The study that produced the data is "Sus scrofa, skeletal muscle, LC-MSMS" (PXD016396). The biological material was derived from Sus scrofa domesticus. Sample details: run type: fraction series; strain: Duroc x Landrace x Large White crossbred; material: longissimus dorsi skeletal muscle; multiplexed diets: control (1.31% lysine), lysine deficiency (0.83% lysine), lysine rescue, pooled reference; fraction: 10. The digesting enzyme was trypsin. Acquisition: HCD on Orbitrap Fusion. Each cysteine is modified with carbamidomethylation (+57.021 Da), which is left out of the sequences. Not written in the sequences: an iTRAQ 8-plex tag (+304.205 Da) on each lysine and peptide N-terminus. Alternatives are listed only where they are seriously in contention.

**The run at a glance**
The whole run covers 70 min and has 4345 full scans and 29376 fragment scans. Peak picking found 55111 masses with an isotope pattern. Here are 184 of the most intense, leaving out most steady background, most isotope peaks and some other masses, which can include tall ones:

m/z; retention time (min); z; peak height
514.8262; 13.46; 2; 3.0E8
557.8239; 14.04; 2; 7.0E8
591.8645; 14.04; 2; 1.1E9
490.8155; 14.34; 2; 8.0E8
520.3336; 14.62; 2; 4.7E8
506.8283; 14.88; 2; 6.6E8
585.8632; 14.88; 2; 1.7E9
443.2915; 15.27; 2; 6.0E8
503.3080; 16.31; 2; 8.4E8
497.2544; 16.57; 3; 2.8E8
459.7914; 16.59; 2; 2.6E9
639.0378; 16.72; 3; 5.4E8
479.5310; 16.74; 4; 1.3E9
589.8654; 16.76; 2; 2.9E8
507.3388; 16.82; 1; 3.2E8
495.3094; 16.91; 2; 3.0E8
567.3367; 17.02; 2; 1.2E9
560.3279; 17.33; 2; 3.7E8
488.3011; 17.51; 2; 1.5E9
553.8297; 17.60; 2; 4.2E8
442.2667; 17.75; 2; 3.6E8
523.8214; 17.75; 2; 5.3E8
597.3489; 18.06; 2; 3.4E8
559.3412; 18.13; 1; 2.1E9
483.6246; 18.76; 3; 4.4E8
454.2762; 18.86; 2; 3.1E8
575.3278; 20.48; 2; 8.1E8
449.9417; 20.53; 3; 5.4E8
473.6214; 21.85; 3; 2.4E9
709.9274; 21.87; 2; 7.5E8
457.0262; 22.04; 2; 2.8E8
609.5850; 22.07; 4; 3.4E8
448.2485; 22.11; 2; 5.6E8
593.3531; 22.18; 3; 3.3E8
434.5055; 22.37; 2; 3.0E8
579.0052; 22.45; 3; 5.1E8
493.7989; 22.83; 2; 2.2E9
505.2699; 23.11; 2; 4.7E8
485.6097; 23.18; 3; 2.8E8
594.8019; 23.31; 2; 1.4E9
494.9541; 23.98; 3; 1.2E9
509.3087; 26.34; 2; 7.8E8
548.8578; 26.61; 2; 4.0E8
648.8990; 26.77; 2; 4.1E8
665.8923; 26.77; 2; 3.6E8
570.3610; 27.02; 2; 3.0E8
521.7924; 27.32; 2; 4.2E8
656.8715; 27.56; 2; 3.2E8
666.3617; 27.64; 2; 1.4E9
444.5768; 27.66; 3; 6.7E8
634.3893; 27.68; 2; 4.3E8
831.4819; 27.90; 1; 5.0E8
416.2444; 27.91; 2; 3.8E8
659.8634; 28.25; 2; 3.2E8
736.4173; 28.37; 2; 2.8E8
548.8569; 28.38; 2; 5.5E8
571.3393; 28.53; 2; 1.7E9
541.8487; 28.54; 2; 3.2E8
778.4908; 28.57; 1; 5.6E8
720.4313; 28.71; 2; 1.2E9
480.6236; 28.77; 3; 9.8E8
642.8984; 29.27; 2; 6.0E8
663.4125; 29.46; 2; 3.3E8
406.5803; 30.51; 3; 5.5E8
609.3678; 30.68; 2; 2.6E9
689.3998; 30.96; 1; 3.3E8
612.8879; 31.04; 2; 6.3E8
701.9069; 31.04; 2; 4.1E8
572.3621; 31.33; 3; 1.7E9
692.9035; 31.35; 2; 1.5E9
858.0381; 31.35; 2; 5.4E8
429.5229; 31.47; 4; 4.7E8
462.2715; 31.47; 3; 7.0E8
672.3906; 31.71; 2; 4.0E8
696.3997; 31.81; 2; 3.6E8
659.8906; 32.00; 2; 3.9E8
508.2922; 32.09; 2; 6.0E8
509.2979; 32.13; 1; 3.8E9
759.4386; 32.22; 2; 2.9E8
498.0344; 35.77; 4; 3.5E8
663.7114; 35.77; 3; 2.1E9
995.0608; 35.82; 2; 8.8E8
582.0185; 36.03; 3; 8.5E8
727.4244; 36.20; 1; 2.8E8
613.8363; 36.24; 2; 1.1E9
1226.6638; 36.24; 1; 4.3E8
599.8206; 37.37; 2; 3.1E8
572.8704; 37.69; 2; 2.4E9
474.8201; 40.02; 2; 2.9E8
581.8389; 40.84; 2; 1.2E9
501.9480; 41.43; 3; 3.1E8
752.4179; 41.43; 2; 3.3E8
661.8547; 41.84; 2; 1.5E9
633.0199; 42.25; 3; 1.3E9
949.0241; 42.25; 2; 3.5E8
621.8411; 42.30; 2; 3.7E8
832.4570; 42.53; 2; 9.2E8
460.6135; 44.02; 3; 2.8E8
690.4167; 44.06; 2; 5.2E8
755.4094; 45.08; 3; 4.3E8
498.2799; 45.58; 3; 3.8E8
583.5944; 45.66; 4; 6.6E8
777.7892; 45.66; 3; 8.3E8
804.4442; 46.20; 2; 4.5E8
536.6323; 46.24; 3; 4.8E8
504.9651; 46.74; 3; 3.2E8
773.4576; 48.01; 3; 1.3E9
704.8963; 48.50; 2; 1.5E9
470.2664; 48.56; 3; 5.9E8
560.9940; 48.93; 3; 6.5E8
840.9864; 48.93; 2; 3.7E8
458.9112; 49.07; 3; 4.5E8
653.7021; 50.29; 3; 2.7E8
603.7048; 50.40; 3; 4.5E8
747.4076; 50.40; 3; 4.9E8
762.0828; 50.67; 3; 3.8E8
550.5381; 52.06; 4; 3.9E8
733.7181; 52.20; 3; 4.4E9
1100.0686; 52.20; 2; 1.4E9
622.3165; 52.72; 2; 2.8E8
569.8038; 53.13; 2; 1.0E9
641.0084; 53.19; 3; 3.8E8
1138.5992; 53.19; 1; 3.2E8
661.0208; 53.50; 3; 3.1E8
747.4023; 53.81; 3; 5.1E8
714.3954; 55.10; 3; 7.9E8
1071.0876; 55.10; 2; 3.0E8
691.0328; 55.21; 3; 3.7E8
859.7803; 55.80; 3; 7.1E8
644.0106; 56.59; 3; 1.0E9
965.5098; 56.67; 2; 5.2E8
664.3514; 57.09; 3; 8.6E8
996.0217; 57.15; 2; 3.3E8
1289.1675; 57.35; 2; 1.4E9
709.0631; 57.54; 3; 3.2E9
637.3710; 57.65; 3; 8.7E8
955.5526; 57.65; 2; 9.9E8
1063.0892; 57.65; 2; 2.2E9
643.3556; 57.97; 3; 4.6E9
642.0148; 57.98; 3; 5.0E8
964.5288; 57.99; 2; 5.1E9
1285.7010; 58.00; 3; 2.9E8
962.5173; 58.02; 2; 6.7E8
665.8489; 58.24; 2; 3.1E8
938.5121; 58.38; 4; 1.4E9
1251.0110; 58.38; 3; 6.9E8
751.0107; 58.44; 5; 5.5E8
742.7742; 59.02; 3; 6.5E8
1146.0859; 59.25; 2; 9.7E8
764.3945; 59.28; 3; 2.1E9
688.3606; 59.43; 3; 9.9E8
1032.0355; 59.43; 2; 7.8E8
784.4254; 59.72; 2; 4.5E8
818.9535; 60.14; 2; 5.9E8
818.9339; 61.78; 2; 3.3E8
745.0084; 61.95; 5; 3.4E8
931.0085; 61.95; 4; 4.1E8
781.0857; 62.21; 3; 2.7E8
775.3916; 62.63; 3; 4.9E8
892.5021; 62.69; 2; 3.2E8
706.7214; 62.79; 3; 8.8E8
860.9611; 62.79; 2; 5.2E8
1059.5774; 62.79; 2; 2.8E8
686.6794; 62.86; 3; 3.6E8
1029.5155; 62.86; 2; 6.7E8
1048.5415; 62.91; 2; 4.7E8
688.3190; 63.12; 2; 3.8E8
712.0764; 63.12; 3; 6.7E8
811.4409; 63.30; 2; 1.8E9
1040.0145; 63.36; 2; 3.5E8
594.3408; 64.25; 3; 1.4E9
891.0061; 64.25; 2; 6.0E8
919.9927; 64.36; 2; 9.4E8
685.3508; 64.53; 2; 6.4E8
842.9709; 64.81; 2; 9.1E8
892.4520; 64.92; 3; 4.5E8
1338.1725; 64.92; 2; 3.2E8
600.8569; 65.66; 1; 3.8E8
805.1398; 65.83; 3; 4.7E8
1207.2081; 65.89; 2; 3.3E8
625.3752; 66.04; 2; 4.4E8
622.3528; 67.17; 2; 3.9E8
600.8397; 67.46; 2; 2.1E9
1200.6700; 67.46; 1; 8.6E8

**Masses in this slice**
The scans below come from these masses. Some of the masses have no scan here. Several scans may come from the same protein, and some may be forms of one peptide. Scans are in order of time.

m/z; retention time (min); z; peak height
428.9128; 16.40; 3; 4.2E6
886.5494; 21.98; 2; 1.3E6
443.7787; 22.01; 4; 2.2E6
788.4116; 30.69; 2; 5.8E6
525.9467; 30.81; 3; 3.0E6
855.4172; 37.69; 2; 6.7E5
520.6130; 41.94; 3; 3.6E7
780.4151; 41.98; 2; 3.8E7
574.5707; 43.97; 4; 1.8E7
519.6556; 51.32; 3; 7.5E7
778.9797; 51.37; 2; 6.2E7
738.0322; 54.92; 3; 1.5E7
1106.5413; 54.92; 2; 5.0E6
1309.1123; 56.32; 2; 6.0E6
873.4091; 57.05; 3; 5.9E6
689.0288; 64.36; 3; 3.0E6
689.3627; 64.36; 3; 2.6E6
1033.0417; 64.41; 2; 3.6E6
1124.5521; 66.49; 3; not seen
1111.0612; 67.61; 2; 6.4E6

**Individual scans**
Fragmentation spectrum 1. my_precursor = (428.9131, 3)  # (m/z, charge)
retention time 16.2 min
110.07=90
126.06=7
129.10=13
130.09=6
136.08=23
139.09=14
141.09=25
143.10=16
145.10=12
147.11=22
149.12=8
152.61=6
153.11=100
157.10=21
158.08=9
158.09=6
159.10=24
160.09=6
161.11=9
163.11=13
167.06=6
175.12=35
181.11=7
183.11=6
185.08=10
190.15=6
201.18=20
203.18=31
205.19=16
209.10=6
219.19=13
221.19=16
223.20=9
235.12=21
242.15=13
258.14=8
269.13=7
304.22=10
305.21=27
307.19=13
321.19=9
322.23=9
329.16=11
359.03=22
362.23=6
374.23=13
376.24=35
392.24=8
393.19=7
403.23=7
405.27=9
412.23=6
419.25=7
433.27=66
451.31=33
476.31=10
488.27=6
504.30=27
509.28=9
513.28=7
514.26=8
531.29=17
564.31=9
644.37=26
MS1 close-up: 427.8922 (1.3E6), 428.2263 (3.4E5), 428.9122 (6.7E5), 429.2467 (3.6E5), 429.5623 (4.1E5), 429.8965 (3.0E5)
Proposed sequence: QAHLQVER
Conf.: near certain, 99%
Peak assignments: imm(H) 110.07, y(1)-NH3 158.09, y(1) 175.12, b(3)²⁺ 321.19, y(3) 403.23, a(1) 405.27, b(1) 433.27, a(2) 476.31, b(2) 504.30, y(4)-H2O 513.28, y(4)-NH3 514.26, y(4) 531.29, y(5) 644.37

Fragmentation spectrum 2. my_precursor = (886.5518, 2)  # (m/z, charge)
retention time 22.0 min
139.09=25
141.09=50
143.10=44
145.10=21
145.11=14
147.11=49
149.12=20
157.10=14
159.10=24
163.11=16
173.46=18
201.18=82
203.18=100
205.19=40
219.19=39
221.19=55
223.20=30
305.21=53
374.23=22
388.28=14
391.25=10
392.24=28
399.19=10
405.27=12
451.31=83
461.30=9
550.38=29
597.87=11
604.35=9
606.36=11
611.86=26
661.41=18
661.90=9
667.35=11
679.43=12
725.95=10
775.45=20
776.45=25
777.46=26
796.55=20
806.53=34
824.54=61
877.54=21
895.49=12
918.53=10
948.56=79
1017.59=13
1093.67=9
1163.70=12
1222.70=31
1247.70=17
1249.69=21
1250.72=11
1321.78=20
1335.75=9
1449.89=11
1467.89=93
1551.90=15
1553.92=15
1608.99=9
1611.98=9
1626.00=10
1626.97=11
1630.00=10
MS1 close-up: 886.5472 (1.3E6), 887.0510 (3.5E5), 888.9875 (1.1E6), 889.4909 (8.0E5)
Proposed sequence: SKPTAEVK
Conf.: very likely, 95%
Peak assignments: intact tag 305.21, b(1) 392.24, y(1) 451.31, y(2) 550.38, b(6)²⁺ 611.86, y(3) 679.43, a(2) 796.55, b(2)-H2O 806.53, b(2) 824.54, prec-H2O²⁺ 877.54, y(6) 948.56, b(5) 1093.67, b(6) 1222.70, b(7) 1321.78

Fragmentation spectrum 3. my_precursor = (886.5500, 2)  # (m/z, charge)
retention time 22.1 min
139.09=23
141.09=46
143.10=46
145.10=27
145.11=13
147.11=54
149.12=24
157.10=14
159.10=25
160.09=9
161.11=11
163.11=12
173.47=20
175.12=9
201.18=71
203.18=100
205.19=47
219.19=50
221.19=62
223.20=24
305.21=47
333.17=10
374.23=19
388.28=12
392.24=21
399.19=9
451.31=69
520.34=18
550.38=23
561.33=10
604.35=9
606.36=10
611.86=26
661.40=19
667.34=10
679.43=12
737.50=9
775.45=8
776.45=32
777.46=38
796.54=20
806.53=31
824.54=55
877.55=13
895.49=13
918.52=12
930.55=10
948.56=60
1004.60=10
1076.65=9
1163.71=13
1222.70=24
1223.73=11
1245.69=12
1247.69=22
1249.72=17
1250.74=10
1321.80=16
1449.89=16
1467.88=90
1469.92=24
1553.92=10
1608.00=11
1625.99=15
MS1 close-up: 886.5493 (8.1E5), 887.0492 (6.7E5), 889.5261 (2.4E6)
The same precursor as scan 2 and at about the same time. The peaks in common include scan 2's b(2), b(6), b(6)²⁺, b(7), y(1), y(2), y(3) and y(6).
Proposed sequence: SKPTAEVK
Conf.: near certain, 98%
Peak assignments: intact tag 305.21, b(1) 392.24, y(1) 451.31, y(2) 550.38, b(6)²⁺ 611.86, b(7)²⁺ 661.40, y(3) 679.43, a(2) 796.54, b(2)-H2O 806.53, b(2) 824.54, prec-H2O²⁺ 877.55, y(6)-H2O 930.55, y(6) 948.56, b(5)-NH3 1076.65, b(6) 1222.70, b(7) 1321.80

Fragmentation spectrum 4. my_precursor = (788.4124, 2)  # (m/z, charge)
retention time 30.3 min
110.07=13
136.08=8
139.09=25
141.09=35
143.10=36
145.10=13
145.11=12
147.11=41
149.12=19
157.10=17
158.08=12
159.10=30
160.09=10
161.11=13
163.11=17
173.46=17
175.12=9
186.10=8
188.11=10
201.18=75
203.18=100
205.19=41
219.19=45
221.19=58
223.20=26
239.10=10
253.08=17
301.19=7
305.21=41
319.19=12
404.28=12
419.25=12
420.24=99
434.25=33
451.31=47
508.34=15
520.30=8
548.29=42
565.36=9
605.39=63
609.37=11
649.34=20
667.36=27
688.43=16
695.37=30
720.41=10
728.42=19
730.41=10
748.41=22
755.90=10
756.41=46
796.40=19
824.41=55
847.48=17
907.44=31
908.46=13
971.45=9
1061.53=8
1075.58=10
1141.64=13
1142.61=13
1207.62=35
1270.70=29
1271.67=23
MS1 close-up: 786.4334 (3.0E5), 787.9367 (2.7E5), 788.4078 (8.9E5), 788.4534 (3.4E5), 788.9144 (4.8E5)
Proposed sequence: DQFEM[Oxidation]PGK
Conf.: near certain, 99%
Peak assignments: b(1) 420.24, y(1) 451.31, y(2) 508.34, a(2) 520.30, b(2) 548.29, y(3) 605.39, a(3) 667.36, y(4)-CH4SO 688.43, b(3) 695.37, b(4) 824.41, b(5)-CH4SO 907.44, b(5) 971.45
Probable second peptide in the scan: EGGTVVYGGK/2 at m/z 787.95, with y(3) 565.36, b(4) 649.34, y(4) 728.42, b(5) 748.41, b(6) 847.48, y(9) 1141.64

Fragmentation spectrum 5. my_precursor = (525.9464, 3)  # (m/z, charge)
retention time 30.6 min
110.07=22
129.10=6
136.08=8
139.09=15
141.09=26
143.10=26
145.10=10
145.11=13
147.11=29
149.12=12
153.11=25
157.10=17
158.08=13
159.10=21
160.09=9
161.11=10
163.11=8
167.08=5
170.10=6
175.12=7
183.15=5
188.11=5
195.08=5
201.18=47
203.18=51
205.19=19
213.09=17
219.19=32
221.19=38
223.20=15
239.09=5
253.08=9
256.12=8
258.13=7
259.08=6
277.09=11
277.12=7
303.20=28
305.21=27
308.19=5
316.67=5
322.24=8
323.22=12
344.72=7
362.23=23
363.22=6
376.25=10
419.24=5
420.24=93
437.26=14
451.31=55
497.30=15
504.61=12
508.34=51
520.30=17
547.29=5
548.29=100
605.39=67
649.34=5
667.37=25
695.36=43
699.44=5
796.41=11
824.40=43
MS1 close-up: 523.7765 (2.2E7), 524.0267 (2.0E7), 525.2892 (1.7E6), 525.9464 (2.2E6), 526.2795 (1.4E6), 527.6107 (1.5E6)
Same neutral mass as scan 4, at another charge and at about the same time. Recurring here: scan 4's b(1), b(2), b(3), b(4), y(1), y(2) and y(3).
Proposed sequence: DQFEM[Oxidation]PGK
Conf.: near certain, 99%
Peak assignments: internal-EM[Oxidation] 277.09, internal-FE 277.12, y(3)²⁺ 303.20, intact tag 305.21, b(1) 420.24, y(1) 451.31, prec-CH4SO³⁺ 504.61, y(2) 508.34, a(2) 520.30, b(2) 548.29, y(3) 605.39, a(3) 667.37, b(3) 695.36, a(4) 796.41, b(4) 824.40

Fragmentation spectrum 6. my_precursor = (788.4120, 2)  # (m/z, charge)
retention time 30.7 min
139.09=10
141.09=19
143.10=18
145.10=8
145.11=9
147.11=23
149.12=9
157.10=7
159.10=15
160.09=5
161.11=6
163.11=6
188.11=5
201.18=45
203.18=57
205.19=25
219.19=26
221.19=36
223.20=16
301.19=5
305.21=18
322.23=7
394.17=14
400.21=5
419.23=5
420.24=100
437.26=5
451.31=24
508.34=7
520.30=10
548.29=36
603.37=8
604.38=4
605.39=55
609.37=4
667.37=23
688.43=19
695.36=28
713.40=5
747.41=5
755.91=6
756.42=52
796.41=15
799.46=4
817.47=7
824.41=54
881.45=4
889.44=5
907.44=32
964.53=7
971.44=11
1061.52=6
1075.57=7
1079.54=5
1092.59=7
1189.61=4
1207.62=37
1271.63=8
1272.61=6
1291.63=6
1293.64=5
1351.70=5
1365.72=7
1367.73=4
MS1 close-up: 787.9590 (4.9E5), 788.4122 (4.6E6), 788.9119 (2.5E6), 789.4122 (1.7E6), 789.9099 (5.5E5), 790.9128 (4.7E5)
Same precursor as scan 4 and at about the same time. The peaks in common include scan 4's b(1), b(2), b(3), b(4), b(5), y(1), y(2) and y(3).
Proposed sequence: DQFEM[Oxidation]PGK
Conf.: near certain, 99%
Peak assignments: b(1) 420.24, y(1) 451.31, y(2) 508.34, a(2) 520.30, b(2) 548.29, y(3) 605.39, a(3) 667.37, y(4)-CH4SO 688.43, b(3) 695.36, prec-CH4SO²⁺ 756.42, a(4) 796.41, y(5)-CH4SO 817.47, b(4) 824.41, y(5) 881.45, b(5)-CH4SO 907.44, y(6)-CH4SO 964.53, b(5) 971.44, b(7)-CH4SO 1061.52, y(7)-CH4SO 1092.59

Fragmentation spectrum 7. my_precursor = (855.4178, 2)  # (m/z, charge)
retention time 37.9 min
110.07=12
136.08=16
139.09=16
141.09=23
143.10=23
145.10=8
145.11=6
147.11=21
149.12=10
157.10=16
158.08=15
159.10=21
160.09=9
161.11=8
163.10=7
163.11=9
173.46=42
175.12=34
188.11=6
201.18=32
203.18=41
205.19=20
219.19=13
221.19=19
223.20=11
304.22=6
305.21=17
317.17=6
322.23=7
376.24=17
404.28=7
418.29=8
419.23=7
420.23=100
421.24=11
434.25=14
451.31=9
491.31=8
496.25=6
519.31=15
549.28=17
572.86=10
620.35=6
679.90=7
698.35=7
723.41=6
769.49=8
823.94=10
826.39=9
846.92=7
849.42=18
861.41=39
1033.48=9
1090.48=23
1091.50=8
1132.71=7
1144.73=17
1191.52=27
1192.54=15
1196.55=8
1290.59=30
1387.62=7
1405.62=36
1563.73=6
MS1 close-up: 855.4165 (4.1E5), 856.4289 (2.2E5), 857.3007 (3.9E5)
Proposed sequence: DVTGGDYTTYASR
Conf.: near certain, 99%
Peak assignments: imm(Y) 136.08, y(1) 175.12, b(1) 420.23, a(2) 491.31, y(4) 496.25, b(2) 519.31, b(3) 620.35, y(6) 698.35, b(6) 849.42, y(7) 861.41, y(10) 1090.48, y(11) 1191.52, y(12) 1290.59

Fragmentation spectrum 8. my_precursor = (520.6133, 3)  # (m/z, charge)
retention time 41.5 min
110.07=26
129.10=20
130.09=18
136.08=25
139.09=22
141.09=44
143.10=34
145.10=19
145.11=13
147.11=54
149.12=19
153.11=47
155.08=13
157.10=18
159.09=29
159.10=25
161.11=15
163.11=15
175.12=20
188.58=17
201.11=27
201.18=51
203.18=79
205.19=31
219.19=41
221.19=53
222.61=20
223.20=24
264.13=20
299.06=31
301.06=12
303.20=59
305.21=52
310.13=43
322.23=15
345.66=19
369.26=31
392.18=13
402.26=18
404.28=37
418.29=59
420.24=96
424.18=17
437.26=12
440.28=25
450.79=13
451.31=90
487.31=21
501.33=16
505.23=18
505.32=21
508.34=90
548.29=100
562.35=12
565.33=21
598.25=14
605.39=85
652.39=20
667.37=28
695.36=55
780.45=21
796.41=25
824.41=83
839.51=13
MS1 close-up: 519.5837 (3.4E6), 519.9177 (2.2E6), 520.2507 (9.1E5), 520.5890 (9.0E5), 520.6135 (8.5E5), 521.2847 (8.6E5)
Against scan 6, the neutral mass is about 15.99 Da lighter. Shared peaks include that scan's b(1), b(2), b(3), b(4), y(1), y(2) and y(3).
Proposed sequence: DQFEMPGK
Conf.: near certain, 99%
Peak assignments: y(3)²⁺ 303.20, b(1) 420.24, y(1) 451.31, y(2) 508.34, b(2) 548.29, y(3) 605.39, a(3) 667.37, b(3) 695.36, a(4) 796.41, b(4) 824.41

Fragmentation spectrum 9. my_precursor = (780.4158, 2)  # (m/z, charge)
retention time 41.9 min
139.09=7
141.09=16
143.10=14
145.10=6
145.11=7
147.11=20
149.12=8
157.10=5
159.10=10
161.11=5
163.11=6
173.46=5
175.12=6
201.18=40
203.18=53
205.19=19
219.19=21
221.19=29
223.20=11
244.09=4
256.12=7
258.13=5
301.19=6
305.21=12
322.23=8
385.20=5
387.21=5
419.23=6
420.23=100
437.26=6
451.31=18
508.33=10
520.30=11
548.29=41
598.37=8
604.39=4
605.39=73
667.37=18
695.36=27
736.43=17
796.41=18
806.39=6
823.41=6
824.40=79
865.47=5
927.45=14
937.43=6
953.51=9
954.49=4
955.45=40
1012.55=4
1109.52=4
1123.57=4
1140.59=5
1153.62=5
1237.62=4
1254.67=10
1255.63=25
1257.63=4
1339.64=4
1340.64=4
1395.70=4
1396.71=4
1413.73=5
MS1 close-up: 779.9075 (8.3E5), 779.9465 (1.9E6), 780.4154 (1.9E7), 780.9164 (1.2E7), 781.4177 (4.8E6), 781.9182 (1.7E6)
Same neutral mass as scan 8, in a different charge state and at about the same time. The peaks in common include that scan's b(1), b(2), b(3), b(4), y(1), y(2) and y(3).
Proposed sequence: DQFEMPGK
Conf.: near certain, 99%
Peak assignments: intact tag 305.21, b(1) 420.23, y(1) 451.31, y(2) 508.33, a(2) 520.30, b(2) 548.29, y(3) 605.39, a(3) 667.37, b(3) 695.36, y(4) 736.43, a(4) 796.41, b(4)-H2O 806.39, b(4) 824.40, y(5) 865.47, a(5) 927.45, b(5)-H2O 937.43, b(5) 955.45, y(6) 1012.55, b(7) 1109.52, y(7)-NH3 1123.57, y(7) 1140.59

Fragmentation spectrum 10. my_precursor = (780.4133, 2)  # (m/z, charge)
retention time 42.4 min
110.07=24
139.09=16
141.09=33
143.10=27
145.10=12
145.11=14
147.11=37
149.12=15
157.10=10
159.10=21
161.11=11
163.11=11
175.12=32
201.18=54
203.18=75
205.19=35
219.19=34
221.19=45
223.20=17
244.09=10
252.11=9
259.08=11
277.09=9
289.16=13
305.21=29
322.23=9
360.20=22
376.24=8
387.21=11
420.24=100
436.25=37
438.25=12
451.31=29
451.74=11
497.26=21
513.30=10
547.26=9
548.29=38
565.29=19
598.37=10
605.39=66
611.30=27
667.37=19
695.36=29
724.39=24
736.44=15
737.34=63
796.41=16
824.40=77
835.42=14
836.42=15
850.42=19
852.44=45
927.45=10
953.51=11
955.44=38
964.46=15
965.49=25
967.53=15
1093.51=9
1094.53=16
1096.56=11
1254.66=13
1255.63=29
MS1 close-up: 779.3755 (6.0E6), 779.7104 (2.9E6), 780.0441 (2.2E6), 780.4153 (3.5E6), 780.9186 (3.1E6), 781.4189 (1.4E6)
Same precursor as scan 9 and at about the same time. Recurring here: that scan's b(1), b(2), b(3), b(4), b(5), y(1), y(3) and y(4).
Proposed sequence: DQFEMPGK
Conf.: near certain, 99%
Peak assignments: y(4)-NH3²⁺ 360.20, b(1) 420.24, y(1) 451.31, b(2) 548.29, y(3) 605.39, a(3) 667.37, b(3) 695.36, y(4) 736.44, a(4) 796.41, b(4) 824.40, a(5) 927.45, b(5) 955.44

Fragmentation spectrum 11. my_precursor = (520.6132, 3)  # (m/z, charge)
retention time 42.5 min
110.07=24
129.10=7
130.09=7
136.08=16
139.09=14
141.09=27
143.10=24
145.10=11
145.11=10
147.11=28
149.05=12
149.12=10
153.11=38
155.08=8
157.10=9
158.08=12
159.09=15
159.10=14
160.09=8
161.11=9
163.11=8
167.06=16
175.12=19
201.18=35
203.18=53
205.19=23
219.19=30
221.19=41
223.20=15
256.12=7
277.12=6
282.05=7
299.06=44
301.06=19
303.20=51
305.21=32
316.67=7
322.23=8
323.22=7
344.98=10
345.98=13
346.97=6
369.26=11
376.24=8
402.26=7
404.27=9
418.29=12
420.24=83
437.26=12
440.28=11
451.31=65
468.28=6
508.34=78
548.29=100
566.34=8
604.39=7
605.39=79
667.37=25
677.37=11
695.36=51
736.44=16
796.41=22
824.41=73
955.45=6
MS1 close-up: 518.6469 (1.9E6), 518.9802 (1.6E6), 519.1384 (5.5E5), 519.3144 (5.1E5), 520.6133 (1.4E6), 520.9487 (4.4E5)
Same precursor as scan 8. Recurring here: scan 8's b(1), b(2), b(3), b(4), y(1), y(2), y(3) and y(3)²⁺.
Proposed sequence: DQFEMPGK
Conf.: near certain, 99%
Peak assignments: internal-PG 155.08, internal-FE 277.12, y(3)²⁺ 303.20, b(1) 420.24, y(1) 451.31, y(2) 508.34, b(2) 548.29, y(3) 605.39, a(3) 667.37, b(3) 695.36, y(4) 736.44, a(4) 796.41, b(4) 824.41, b(5) 955.45

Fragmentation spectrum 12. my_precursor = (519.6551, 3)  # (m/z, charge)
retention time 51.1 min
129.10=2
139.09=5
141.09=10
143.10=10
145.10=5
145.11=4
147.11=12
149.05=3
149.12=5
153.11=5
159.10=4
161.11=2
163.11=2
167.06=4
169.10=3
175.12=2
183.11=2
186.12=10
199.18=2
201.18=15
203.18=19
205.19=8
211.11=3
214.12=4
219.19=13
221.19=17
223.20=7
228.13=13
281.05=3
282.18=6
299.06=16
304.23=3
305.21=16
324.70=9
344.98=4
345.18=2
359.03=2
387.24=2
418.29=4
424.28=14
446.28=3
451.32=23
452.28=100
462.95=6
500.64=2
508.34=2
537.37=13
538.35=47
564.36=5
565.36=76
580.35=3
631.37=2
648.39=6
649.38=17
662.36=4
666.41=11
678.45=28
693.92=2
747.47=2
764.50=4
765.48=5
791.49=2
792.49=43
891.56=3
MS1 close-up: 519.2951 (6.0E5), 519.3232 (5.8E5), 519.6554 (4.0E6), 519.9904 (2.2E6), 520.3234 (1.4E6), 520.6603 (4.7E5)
Proposed sequence: FILNVQSK
Conf.: near certain, 99%
Peak assignments: internal-NV-CO 186.12, internal-NV 214.12, internal-LN 228.13, y(3)-H2O²⁺ 324.70, a(1) 424.28, y(1) 451.32, b(1) 452.28, a(2) 537.37, y(2) 538.35, b(2) 565.36, y(3)-H2O 648.39, y(3)-NH3 649.38, y(3) 666.41, b(3) 678.45, y(4)-H2O 747.47, a(4) 764.50, y(4) 765.48, b(4) 792.49, b(5) 891.56

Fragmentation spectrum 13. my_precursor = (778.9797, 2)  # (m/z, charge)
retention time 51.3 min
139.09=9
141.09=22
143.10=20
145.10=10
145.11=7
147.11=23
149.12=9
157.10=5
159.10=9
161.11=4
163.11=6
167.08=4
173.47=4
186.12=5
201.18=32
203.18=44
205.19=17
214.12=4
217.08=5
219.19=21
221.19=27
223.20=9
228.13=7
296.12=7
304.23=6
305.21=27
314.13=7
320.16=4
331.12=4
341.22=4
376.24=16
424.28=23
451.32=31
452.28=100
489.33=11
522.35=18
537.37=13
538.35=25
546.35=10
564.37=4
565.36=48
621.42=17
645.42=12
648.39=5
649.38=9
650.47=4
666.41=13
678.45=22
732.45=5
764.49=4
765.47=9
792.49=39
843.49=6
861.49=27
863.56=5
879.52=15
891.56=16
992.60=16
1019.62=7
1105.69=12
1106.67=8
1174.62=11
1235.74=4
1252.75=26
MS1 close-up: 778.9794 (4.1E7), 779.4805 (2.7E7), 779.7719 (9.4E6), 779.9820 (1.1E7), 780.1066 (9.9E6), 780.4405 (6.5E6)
Same neutral mass as scan 12, in a different charge state and at about the same time. Shared peaks include scan 12's b(2), b(3), b(4), b(5), y(1), y(2), y(3) and y(4).
Proposed sequence: FILNVQSK
Conf.: near certain, 99%
Peak assignments: internal-NV-CO 186.12, internal-NV 214.12, internal-LN 228.13, internal-ILN 341.22, a(1) 424.28, y(1) 451.32, b(1) 452.28, a(2) 537.37, y(2) 538.35, b(2) 565.36, y(3)-H2O 648.39, y(3)-NH3 649.38, y(3) 666.41, b(3) 678.45, a(4) 764.49, y(4) 765.47, b(4) 792.49, a(5) 863.56, y(5) 879.52, b(5) 891.56, y(6) 992.60, b(6) 1019.62, y(7) 1105.69

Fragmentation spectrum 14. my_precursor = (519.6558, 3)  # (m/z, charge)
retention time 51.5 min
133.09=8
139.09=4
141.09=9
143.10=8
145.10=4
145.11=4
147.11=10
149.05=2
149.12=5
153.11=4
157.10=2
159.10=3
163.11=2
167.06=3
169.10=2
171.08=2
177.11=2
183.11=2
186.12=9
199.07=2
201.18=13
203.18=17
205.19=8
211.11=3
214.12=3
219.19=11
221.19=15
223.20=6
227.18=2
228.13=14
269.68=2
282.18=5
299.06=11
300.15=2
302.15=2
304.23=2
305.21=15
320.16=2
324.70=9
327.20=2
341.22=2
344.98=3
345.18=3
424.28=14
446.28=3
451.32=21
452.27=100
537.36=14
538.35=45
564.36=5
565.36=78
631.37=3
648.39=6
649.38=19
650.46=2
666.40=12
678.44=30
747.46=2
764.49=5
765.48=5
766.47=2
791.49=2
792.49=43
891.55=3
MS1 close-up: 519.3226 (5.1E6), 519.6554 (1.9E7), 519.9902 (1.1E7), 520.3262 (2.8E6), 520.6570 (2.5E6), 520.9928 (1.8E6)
The same neutral mass as scan 13, in a different charge state and at about the same time. Shared peaks include scan 13's b(2), b(3), b(4), b(5), y(1), y(2), y(3) and y(4).
Proposed sequence: FILNVQSK
Conf.: near certain, 99%
Peak assignments: internal-NV-CO 186.12, internal-NV 214.12, internal-IL 227.18, internal-LN 228.13, y(2)²⁺ 269.68, y(3)-H2O²⁺ 324.70, internal-LNV 327.20, internal-ILN 341.22, a(1) 424.28, y(1) 451.32, b(1) 452.27, a(2) 537.36, y(2) 538.35, b(2) 565.36, y(3)-H2O 648.39, y(3)-NH3 649.38, y(3) 666.40, b(3) 678.44, y(4)-H2O 747.46, a(4) 764.49, y(4) 765.48, b(4) 792.49, b(5) 891.55

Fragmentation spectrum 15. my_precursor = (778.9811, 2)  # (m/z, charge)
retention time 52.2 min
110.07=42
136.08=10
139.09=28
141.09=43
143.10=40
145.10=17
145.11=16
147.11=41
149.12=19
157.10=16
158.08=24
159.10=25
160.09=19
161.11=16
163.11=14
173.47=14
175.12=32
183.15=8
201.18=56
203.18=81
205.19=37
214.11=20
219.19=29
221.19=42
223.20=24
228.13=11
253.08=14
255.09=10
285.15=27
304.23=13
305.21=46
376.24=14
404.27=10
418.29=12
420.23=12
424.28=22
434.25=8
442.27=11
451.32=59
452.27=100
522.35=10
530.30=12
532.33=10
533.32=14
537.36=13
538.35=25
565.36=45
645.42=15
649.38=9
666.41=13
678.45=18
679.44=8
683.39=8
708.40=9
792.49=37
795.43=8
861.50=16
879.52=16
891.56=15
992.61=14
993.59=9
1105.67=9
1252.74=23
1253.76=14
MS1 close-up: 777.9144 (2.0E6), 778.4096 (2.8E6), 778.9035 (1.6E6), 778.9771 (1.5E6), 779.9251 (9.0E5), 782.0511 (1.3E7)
Same neutral mass as scan 14, in a different charge state. Recurring here: that scan's b(1), b(2), b(3), b(4), b(5), y(1), y(2) and y(3).
Proposed sequence: FILNVQSK
Conf.: near certain, 99%
Peak assignments: a(1) 424.28, y(1) 451.32, b(1) 452.27, a(2) 537.36, y(2) 538.35, b(2) 565.36, y(3)-NH3 649.38, y(3) 666.41, b(3) 678.45, b(4) 792.49, y(5)-H2O 861.50, y(5) 879.52, b(5) 891.56, y(6) 992.61, y(7) 1105.67

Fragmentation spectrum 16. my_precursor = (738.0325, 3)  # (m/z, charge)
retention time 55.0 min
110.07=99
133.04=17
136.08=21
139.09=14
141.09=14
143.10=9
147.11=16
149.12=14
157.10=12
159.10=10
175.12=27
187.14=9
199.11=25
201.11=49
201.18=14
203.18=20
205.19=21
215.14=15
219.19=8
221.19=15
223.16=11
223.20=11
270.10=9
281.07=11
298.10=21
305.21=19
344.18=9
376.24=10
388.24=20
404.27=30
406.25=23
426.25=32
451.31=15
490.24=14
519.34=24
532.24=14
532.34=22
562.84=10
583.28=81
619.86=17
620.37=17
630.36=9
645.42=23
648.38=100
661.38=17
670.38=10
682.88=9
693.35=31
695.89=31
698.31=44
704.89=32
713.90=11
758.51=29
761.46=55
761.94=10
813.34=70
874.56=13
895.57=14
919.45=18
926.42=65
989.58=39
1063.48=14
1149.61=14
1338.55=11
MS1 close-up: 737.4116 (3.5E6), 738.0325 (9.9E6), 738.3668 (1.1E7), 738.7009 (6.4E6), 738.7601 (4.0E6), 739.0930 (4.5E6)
Proposed sequence: TLEILDCHIDDSGTYR
Conf.: near certain, 99%
Peak assignments: imm(H) 110.07, imm(C(cam)) 133.04, imm(Y) 136.08, y(1) 175.12, internal-CH-CO 270.10, internal-CH 298.10, b(1) 406.25, b(2) 519.34, y(9)²⁺ 532.24, y(5) 583.28, b(3) 648.38, y(6) 698.31, b(4) 761.46, y(7) 813.34, b(5) 874.56, y(8) 926.42, b(6) 989.58, y(9) 1063.48, b(7) 1149.61, y(11) 1338.55

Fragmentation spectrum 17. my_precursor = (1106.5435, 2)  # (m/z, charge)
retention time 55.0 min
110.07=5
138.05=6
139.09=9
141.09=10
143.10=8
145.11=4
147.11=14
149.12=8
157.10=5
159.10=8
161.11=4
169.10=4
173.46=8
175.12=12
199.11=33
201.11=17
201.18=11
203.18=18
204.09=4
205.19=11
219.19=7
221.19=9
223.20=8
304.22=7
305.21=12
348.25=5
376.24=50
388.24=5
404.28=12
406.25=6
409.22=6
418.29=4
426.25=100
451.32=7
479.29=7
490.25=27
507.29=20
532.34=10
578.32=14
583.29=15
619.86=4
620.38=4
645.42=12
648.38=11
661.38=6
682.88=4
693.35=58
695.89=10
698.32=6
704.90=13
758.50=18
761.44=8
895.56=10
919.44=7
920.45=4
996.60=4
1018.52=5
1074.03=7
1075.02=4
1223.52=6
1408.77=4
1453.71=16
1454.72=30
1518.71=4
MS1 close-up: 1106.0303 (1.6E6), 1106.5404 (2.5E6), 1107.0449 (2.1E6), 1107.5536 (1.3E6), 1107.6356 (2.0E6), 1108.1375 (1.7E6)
The same neutral mass as scan 16, at another charge and at about the same time. Shared peaks include that scan's y(1), y(5) and y(6).
Proposed sequence: TLEILDCHIDDSGTYR
Conf.: very likely, 85%
Peak assignments: imm(H) 110.07, y(1) 175.12, y(5) 583.29, y(6) 698.32, y(10) 1223.52

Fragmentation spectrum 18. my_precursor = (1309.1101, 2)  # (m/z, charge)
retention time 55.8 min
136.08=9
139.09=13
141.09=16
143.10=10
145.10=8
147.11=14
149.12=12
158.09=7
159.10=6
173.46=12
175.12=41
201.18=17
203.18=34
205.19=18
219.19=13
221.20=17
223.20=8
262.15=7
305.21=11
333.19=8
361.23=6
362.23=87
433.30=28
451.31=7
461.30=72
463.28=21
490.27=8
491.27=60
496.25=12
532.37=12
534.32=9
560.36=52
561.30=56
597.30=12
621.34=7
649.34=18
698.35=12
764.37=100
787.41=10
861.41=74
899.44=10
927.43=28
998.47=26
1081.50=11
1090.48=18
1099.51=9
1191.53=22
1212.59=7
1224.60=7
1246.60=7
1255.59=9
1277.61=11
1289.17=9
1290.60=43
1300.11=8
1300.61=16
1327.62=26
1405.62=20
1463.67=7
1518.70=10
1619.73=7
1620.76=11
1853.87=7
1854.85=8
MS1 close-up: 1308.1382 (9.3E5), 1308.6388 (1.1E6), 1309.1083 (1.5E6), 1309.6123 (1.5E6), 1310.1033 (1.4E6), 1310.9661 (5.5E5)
Compared with scan 7, the neutral mass is about 907.38 Da heavier. Shared peaks include scan 7's y(1), y(4), y(6), y(7), y(10), y(11) and y(12). Moved by the same mass: that scan's b(1) to 1327.62 (b(10) here).
Proposed sequence: GEASDYATLDVTGGDYTTYASR
Conf.: near certain, 99%
Peak assignments: imm(Y) 136.08, y(1)-NH3 158.09, y(1) 175.12, y(2) 262.15, y(3) 333.19, b(1) 362.23, a(2) 463.28, b(2) 491.27, y(4) 496.25, a(3) 534.32, y(5) 597.30, b(4) 649.34, y(6) 698.35, b(5) 764.37, y(7) 861.41, a(6) 899.44, b(6) 927.43, b(7) 998.47, b(8)-H2O 1081.50, y(10) 1090.48, b(8) 1099.51, y(11) 1191.53, b(9) 1212.59, y(12) 1290.60, prec-H2O²⁺ 1300.11, prec-NH3²⁺ 1300.61, b(10) 1327.62, y(13) 1405.62, y(14) 1518.70, y(15) 1619.73, y(17) 1853.87

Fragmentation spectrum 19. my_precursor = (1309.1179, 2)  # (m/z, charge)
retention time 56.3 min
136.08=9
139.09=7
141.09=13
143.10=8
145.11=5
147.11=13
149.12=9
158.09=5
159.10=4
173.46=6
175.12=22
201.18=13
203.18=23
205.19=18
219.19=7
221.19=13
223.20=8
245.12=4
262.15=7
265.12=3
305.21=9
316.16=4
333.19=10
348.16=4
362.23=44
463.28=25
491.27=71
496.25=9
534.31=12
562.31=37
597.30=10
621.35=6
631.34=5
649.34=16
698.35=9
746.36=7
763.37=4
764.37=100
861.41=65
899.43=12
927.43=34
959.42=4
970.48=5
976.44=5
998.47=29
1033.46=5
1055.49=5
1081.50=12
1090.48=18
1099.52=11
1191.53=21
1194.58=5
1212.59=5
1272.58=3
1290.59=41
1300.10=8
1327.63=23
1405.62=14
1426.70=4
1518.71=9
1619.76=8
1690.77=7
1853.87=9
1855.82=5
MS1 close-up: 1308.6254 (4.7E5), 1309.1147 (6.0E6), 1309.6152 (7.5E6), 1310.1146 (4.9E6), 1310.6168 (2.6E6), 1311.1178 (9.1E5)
The same precursor as scan 18 and at about the same time. Shared peaks include scan 18's y(7), y(10), y(11), y(12), y(13), y(14), y(15) and y(17).
Proposed sequence: GEASDYATLDVTGGDYTTYASR
Conf.: near certain, 99%
Peak assignments: imm(Y) 136.08, y(1)-NH3 158.09, y(1) 175.12, y(2)-NH3 245.12, y(2) 262.15, internal-YT 265.12, y(3)-NH3 316.16, y(3) 333.19, b(1) 362.23, a(2) 463.28, b(2) 491.27, y(4) 496.25, a(3) 534.31, b(3) 562.31, y(5) 597.30, a(4) 621.35, b(4)-H2O 631.34, b(4) 649.34, y(6) 698.35, b(5)-H2O 746.36, b(5) 764.37, y(7) 861.41, b(6) 927.43, y(8)-NH3 959.42, a(7) 970.48, y(8) 976.44, b(7) 998.47, y(9) 1033.46, b(8)-H2O 1081.50, y(10) 1090.48, b(8) 1099.52, y(11) 1191.53, b(9)-H2O 1194.58, b(9) 1212.59, y(12)-H2O 1272.58, y(12) 1290.59, prec-H2O²⁺ 1300.10, b(10) 1327.63, y(13) 1405.62, b(11) 1426.70, y(14) 1518.71, y(15) 1619.76, y(16) 1690.77, y(17) 1853.87

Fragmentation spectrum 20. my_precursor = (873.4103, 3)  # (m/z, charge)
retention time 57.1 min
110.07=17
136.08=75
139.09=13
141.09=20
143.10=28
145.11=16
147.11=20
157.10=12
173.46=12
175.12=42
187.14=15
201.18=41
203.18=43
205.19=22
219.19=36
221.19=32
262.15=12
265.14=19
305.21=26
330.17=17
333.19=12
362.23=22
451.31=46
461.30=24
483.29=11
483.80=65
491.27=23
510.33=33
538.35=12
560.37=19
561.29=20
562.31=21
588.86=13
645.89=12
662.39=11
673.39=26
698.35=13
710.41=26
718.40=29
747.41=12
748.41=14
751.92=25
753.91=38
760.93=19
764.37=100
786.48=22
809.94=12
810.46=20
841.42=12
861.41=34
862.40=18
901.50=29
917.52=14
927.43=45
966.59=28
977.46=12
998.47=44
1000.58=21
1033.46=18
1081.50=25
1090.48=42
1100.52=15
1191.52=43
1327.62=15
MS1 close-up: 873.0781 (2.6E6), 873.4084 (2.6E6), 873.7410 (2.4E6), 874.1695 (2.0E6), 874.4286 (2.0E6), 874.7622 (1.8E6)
Proposed sequence: GEASDYATLDVTGGDYTTYASR as its M+1 isotope
Conf.: near certain, 99%
Peak assignments: imm(Y) 136.08, y(1) 175.12, y(2) 262.15, internal-TLD 330.17, y(3) 333.19, b(1) 362.23, b(2) 491.27, b(3) 562.31, y(6) 698.35, b(5) 764.37, y(7) 861.41, b(6) 927.43, b(7) 998.47, y(9) 1033.46, b(8)-H2O 1081.50, y(10) 1090.48, y(11) 1191.52, b(10) 1327.62

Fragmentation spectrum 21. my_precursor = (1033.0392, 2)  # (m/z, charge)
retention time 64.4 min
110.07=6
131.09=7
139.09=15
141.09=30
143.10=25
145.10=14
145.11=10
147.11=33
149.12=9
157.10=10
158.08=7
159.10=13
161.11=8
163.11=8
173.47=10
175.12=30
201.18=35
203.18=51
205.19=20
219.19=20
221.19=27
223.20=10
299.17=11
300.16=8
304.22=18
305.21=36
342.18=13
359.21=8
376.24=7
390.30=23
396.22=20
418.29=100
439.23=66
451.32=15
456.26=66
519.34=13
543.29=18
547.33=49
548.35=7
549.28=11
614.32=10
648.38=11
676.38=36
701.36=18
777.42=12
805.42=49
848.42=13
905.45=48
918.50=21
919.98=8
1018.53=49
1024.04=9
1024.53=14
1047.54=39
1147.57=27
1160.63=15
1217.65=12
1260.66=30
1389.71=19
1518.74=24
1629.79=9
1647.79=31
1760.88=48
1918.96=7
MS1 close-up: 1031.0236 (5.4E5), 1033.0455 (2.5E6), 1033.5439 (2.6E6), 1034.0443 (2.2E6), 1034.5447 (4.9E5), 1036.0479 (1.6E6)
Proposed sequence: LEEELELGFSASPPSR
Conf.: near certain, 99%
Peak assignments: y(1) 175.12, internal-ELG 300.16, y(3)-NH3 342.18, y(3) 359.21, a(1) 390.30, b(1) 418.29, y(4)-NH3 439.23, y(4) 456.26, a(2) 519.34, y(5) 543.29, b(2) 547.33, y(6) 614.32, a(3) 648.38, b(3) 676.38, y(7) 701.36, b(4) 805.42, y(8) 848.42, y(9) 905.45, b(5) 918.50, y(10) 1018.53, prec-H2O²⁺ 1024.04, prec-NH3²⁺ 1024.53, b(6) 1047.54, y(11) 1147.57, b(7) 1160.63, b(8) 1217.65, y(12) 1260.66, y(13) 1389.71, y(14) 1518.74, y(15)-H2O 1629.79, y(15) 1647.79

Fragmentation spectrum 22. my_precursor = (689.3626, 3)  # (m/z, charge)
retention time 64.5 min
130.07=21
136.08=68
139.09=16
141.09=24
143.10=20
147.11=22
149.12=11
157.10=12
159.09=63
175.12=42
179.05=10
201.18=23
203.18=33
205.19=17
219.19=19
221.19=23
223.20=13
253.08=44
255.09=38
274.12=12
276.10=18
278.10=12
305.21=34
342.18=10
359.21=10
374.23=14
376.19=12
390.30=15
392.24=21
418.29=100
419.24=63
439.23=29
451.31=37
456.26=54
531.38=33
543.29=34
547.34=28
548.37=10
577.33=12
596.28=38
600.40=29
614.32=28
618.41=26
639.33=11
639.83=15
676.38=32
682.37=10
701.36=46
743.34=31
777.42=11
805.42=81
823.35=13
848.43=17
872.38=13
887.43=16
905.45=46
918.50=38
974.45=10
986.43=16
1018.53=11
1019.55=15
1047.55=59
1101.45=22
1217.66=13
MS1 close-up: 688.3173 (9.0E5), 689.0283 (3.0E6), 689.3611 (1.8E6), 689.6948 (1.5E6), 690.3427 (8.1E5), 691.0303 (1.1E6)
Proposed sequence: LEEELELGFSASPPSR as its M+1 isotope
Conf.: near certain, 99%
Peak assignments: y(1) 175.12, y(3)-NH3 342.18, y(3) 359.21, a(1) 390.30, b(1) 418.29, y(4)-NH3 439.23, y(4) 456.26, y(5) 543.29, b(2) 547.34, y(6) 614.32, b(3) 676.38, y(7) 701.36, b(4) 805.42, y(8) 848.43, y(9)-H2O 887.43, y(9) 905.45, b(5) 918.50, y(10) 1018.53, b(6) 1047.55, b(8) 1217.66

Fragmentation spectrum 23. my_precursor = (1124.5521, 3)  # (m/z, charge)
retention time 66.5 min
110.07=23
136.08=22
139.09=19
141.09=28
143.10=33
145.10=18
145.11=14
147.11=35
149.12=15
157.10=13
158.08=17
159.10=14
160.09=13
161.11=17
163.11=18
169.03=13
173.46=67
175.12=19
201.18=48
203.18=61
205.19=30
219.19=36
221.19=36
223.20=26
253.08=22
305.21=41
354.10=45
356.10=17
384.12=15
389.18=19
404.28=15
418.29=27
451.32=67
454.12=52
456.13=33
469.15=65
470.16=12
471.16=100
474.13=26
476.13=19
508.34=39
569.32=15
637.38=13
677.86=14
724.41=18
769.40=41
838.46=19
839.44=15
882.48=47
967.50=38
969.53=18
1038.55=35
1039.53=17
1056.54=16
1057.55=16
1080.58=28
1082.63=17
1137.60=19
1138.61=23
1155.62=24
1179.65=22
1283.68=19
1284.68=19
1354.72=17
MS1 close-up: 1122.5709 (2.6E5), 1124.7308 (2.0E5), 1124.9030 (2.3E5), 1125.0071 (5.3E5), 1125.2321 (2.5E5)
Proposed sequence: STFEISSVQASDEGTYSVVIENSEGK
Conf.: very likely, 90%
Peak assignments: imm(Y) 136.08, y(1) 451.32, y(2) 508.34, y(3) 637.38, y(4) 724.41, b(4) 769.40, y(5) 838.46, b(5) 882.48, y(6) 967.50, b(6) 969.53, b(7)-H2O 1038.55, b(7) 1056.54, b(7) iso1 1057.55, y(7) 1080.58, b(8)-H2O 1137.60, b(8)-H2O iso1 1138.61, b(8) 1155.62, y(8) 1179.65, b(9) 1283.68, b(9) iso1 1284.68, b(10) 1354.72

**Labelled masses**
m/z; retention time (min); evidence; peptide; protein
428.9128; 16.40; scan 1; QAHLQVER; Titin (A0A480SN35)
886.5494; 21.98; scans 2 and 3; SKPTAEVK; Titin (A0A480SN35)
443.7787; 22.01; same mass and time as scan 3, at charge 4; SKPTAEVK; Titin (A0A480SN35)
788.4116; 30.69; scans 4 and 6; DQFEM[Oxidation]PGK; Titin (A0A480SN35)
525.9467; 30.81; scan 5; DQFEM[Oxidation]PGK; Titin (A0A480SN35)
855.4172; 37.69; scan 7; DVTGGDYTTYASR; Titin (A0A480SN35)
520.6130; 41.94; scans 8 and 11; DQFEMPGK; Titin (A0A480SN35)
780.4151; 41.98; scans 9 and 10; DQFEMPGK; Titin (A0A480SN35)
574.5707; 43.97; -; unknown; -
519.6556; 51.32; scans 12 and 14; FILNVQSK; Titin (A0A480SN35)
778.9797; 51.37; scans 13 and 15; FILNVQSK; Titin (A0A480SN35)
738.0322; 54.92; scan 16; TLEILDCHIDDSGTYR; Titin (A0A480SN35)
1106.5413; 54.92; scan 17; TLEILDCHIDDSGTYR; Titin (A0A480SN35)
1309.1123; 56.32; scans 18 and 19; GEASDYATLDVTGGDYTTYASR; Titin (A0A480SN35)
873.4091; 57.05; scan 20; GEASDYATLDVTGGDYTTYASR as its M+1 isotope; Titin (A0A480SN35)
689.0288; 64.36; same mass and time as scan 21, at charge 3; LEEELELGFSASPPSR; Titin (A0A480SN35)
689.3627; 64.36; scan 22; LEEELELGFSASPPSR as its M+1 isotope; Titin (A0A480SN35)
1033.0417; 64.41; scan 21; LEEELELGFSASPPSR; Titin (A0A480SN35)
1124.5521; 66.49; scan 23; STFEISSVQASDEGTYSVVIENSEGK; Titin (A0A480SN35)
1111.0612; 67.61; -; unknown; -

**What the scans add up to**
- Scans 1, 2, 3, 4, 5, 6, 7, 8, 9, 10, 11, 12, 13, 14, 15, 16, 17, 18, 19, 20, 21, 22 and 23: 9 peptides of Titin (A0A480SN35). These scans cover residues 26655-26662, 26783-26790, 26890-26905, 27168-27181, 27205-27220, 27228-27249 and 27391-27416 of its 28113 residues.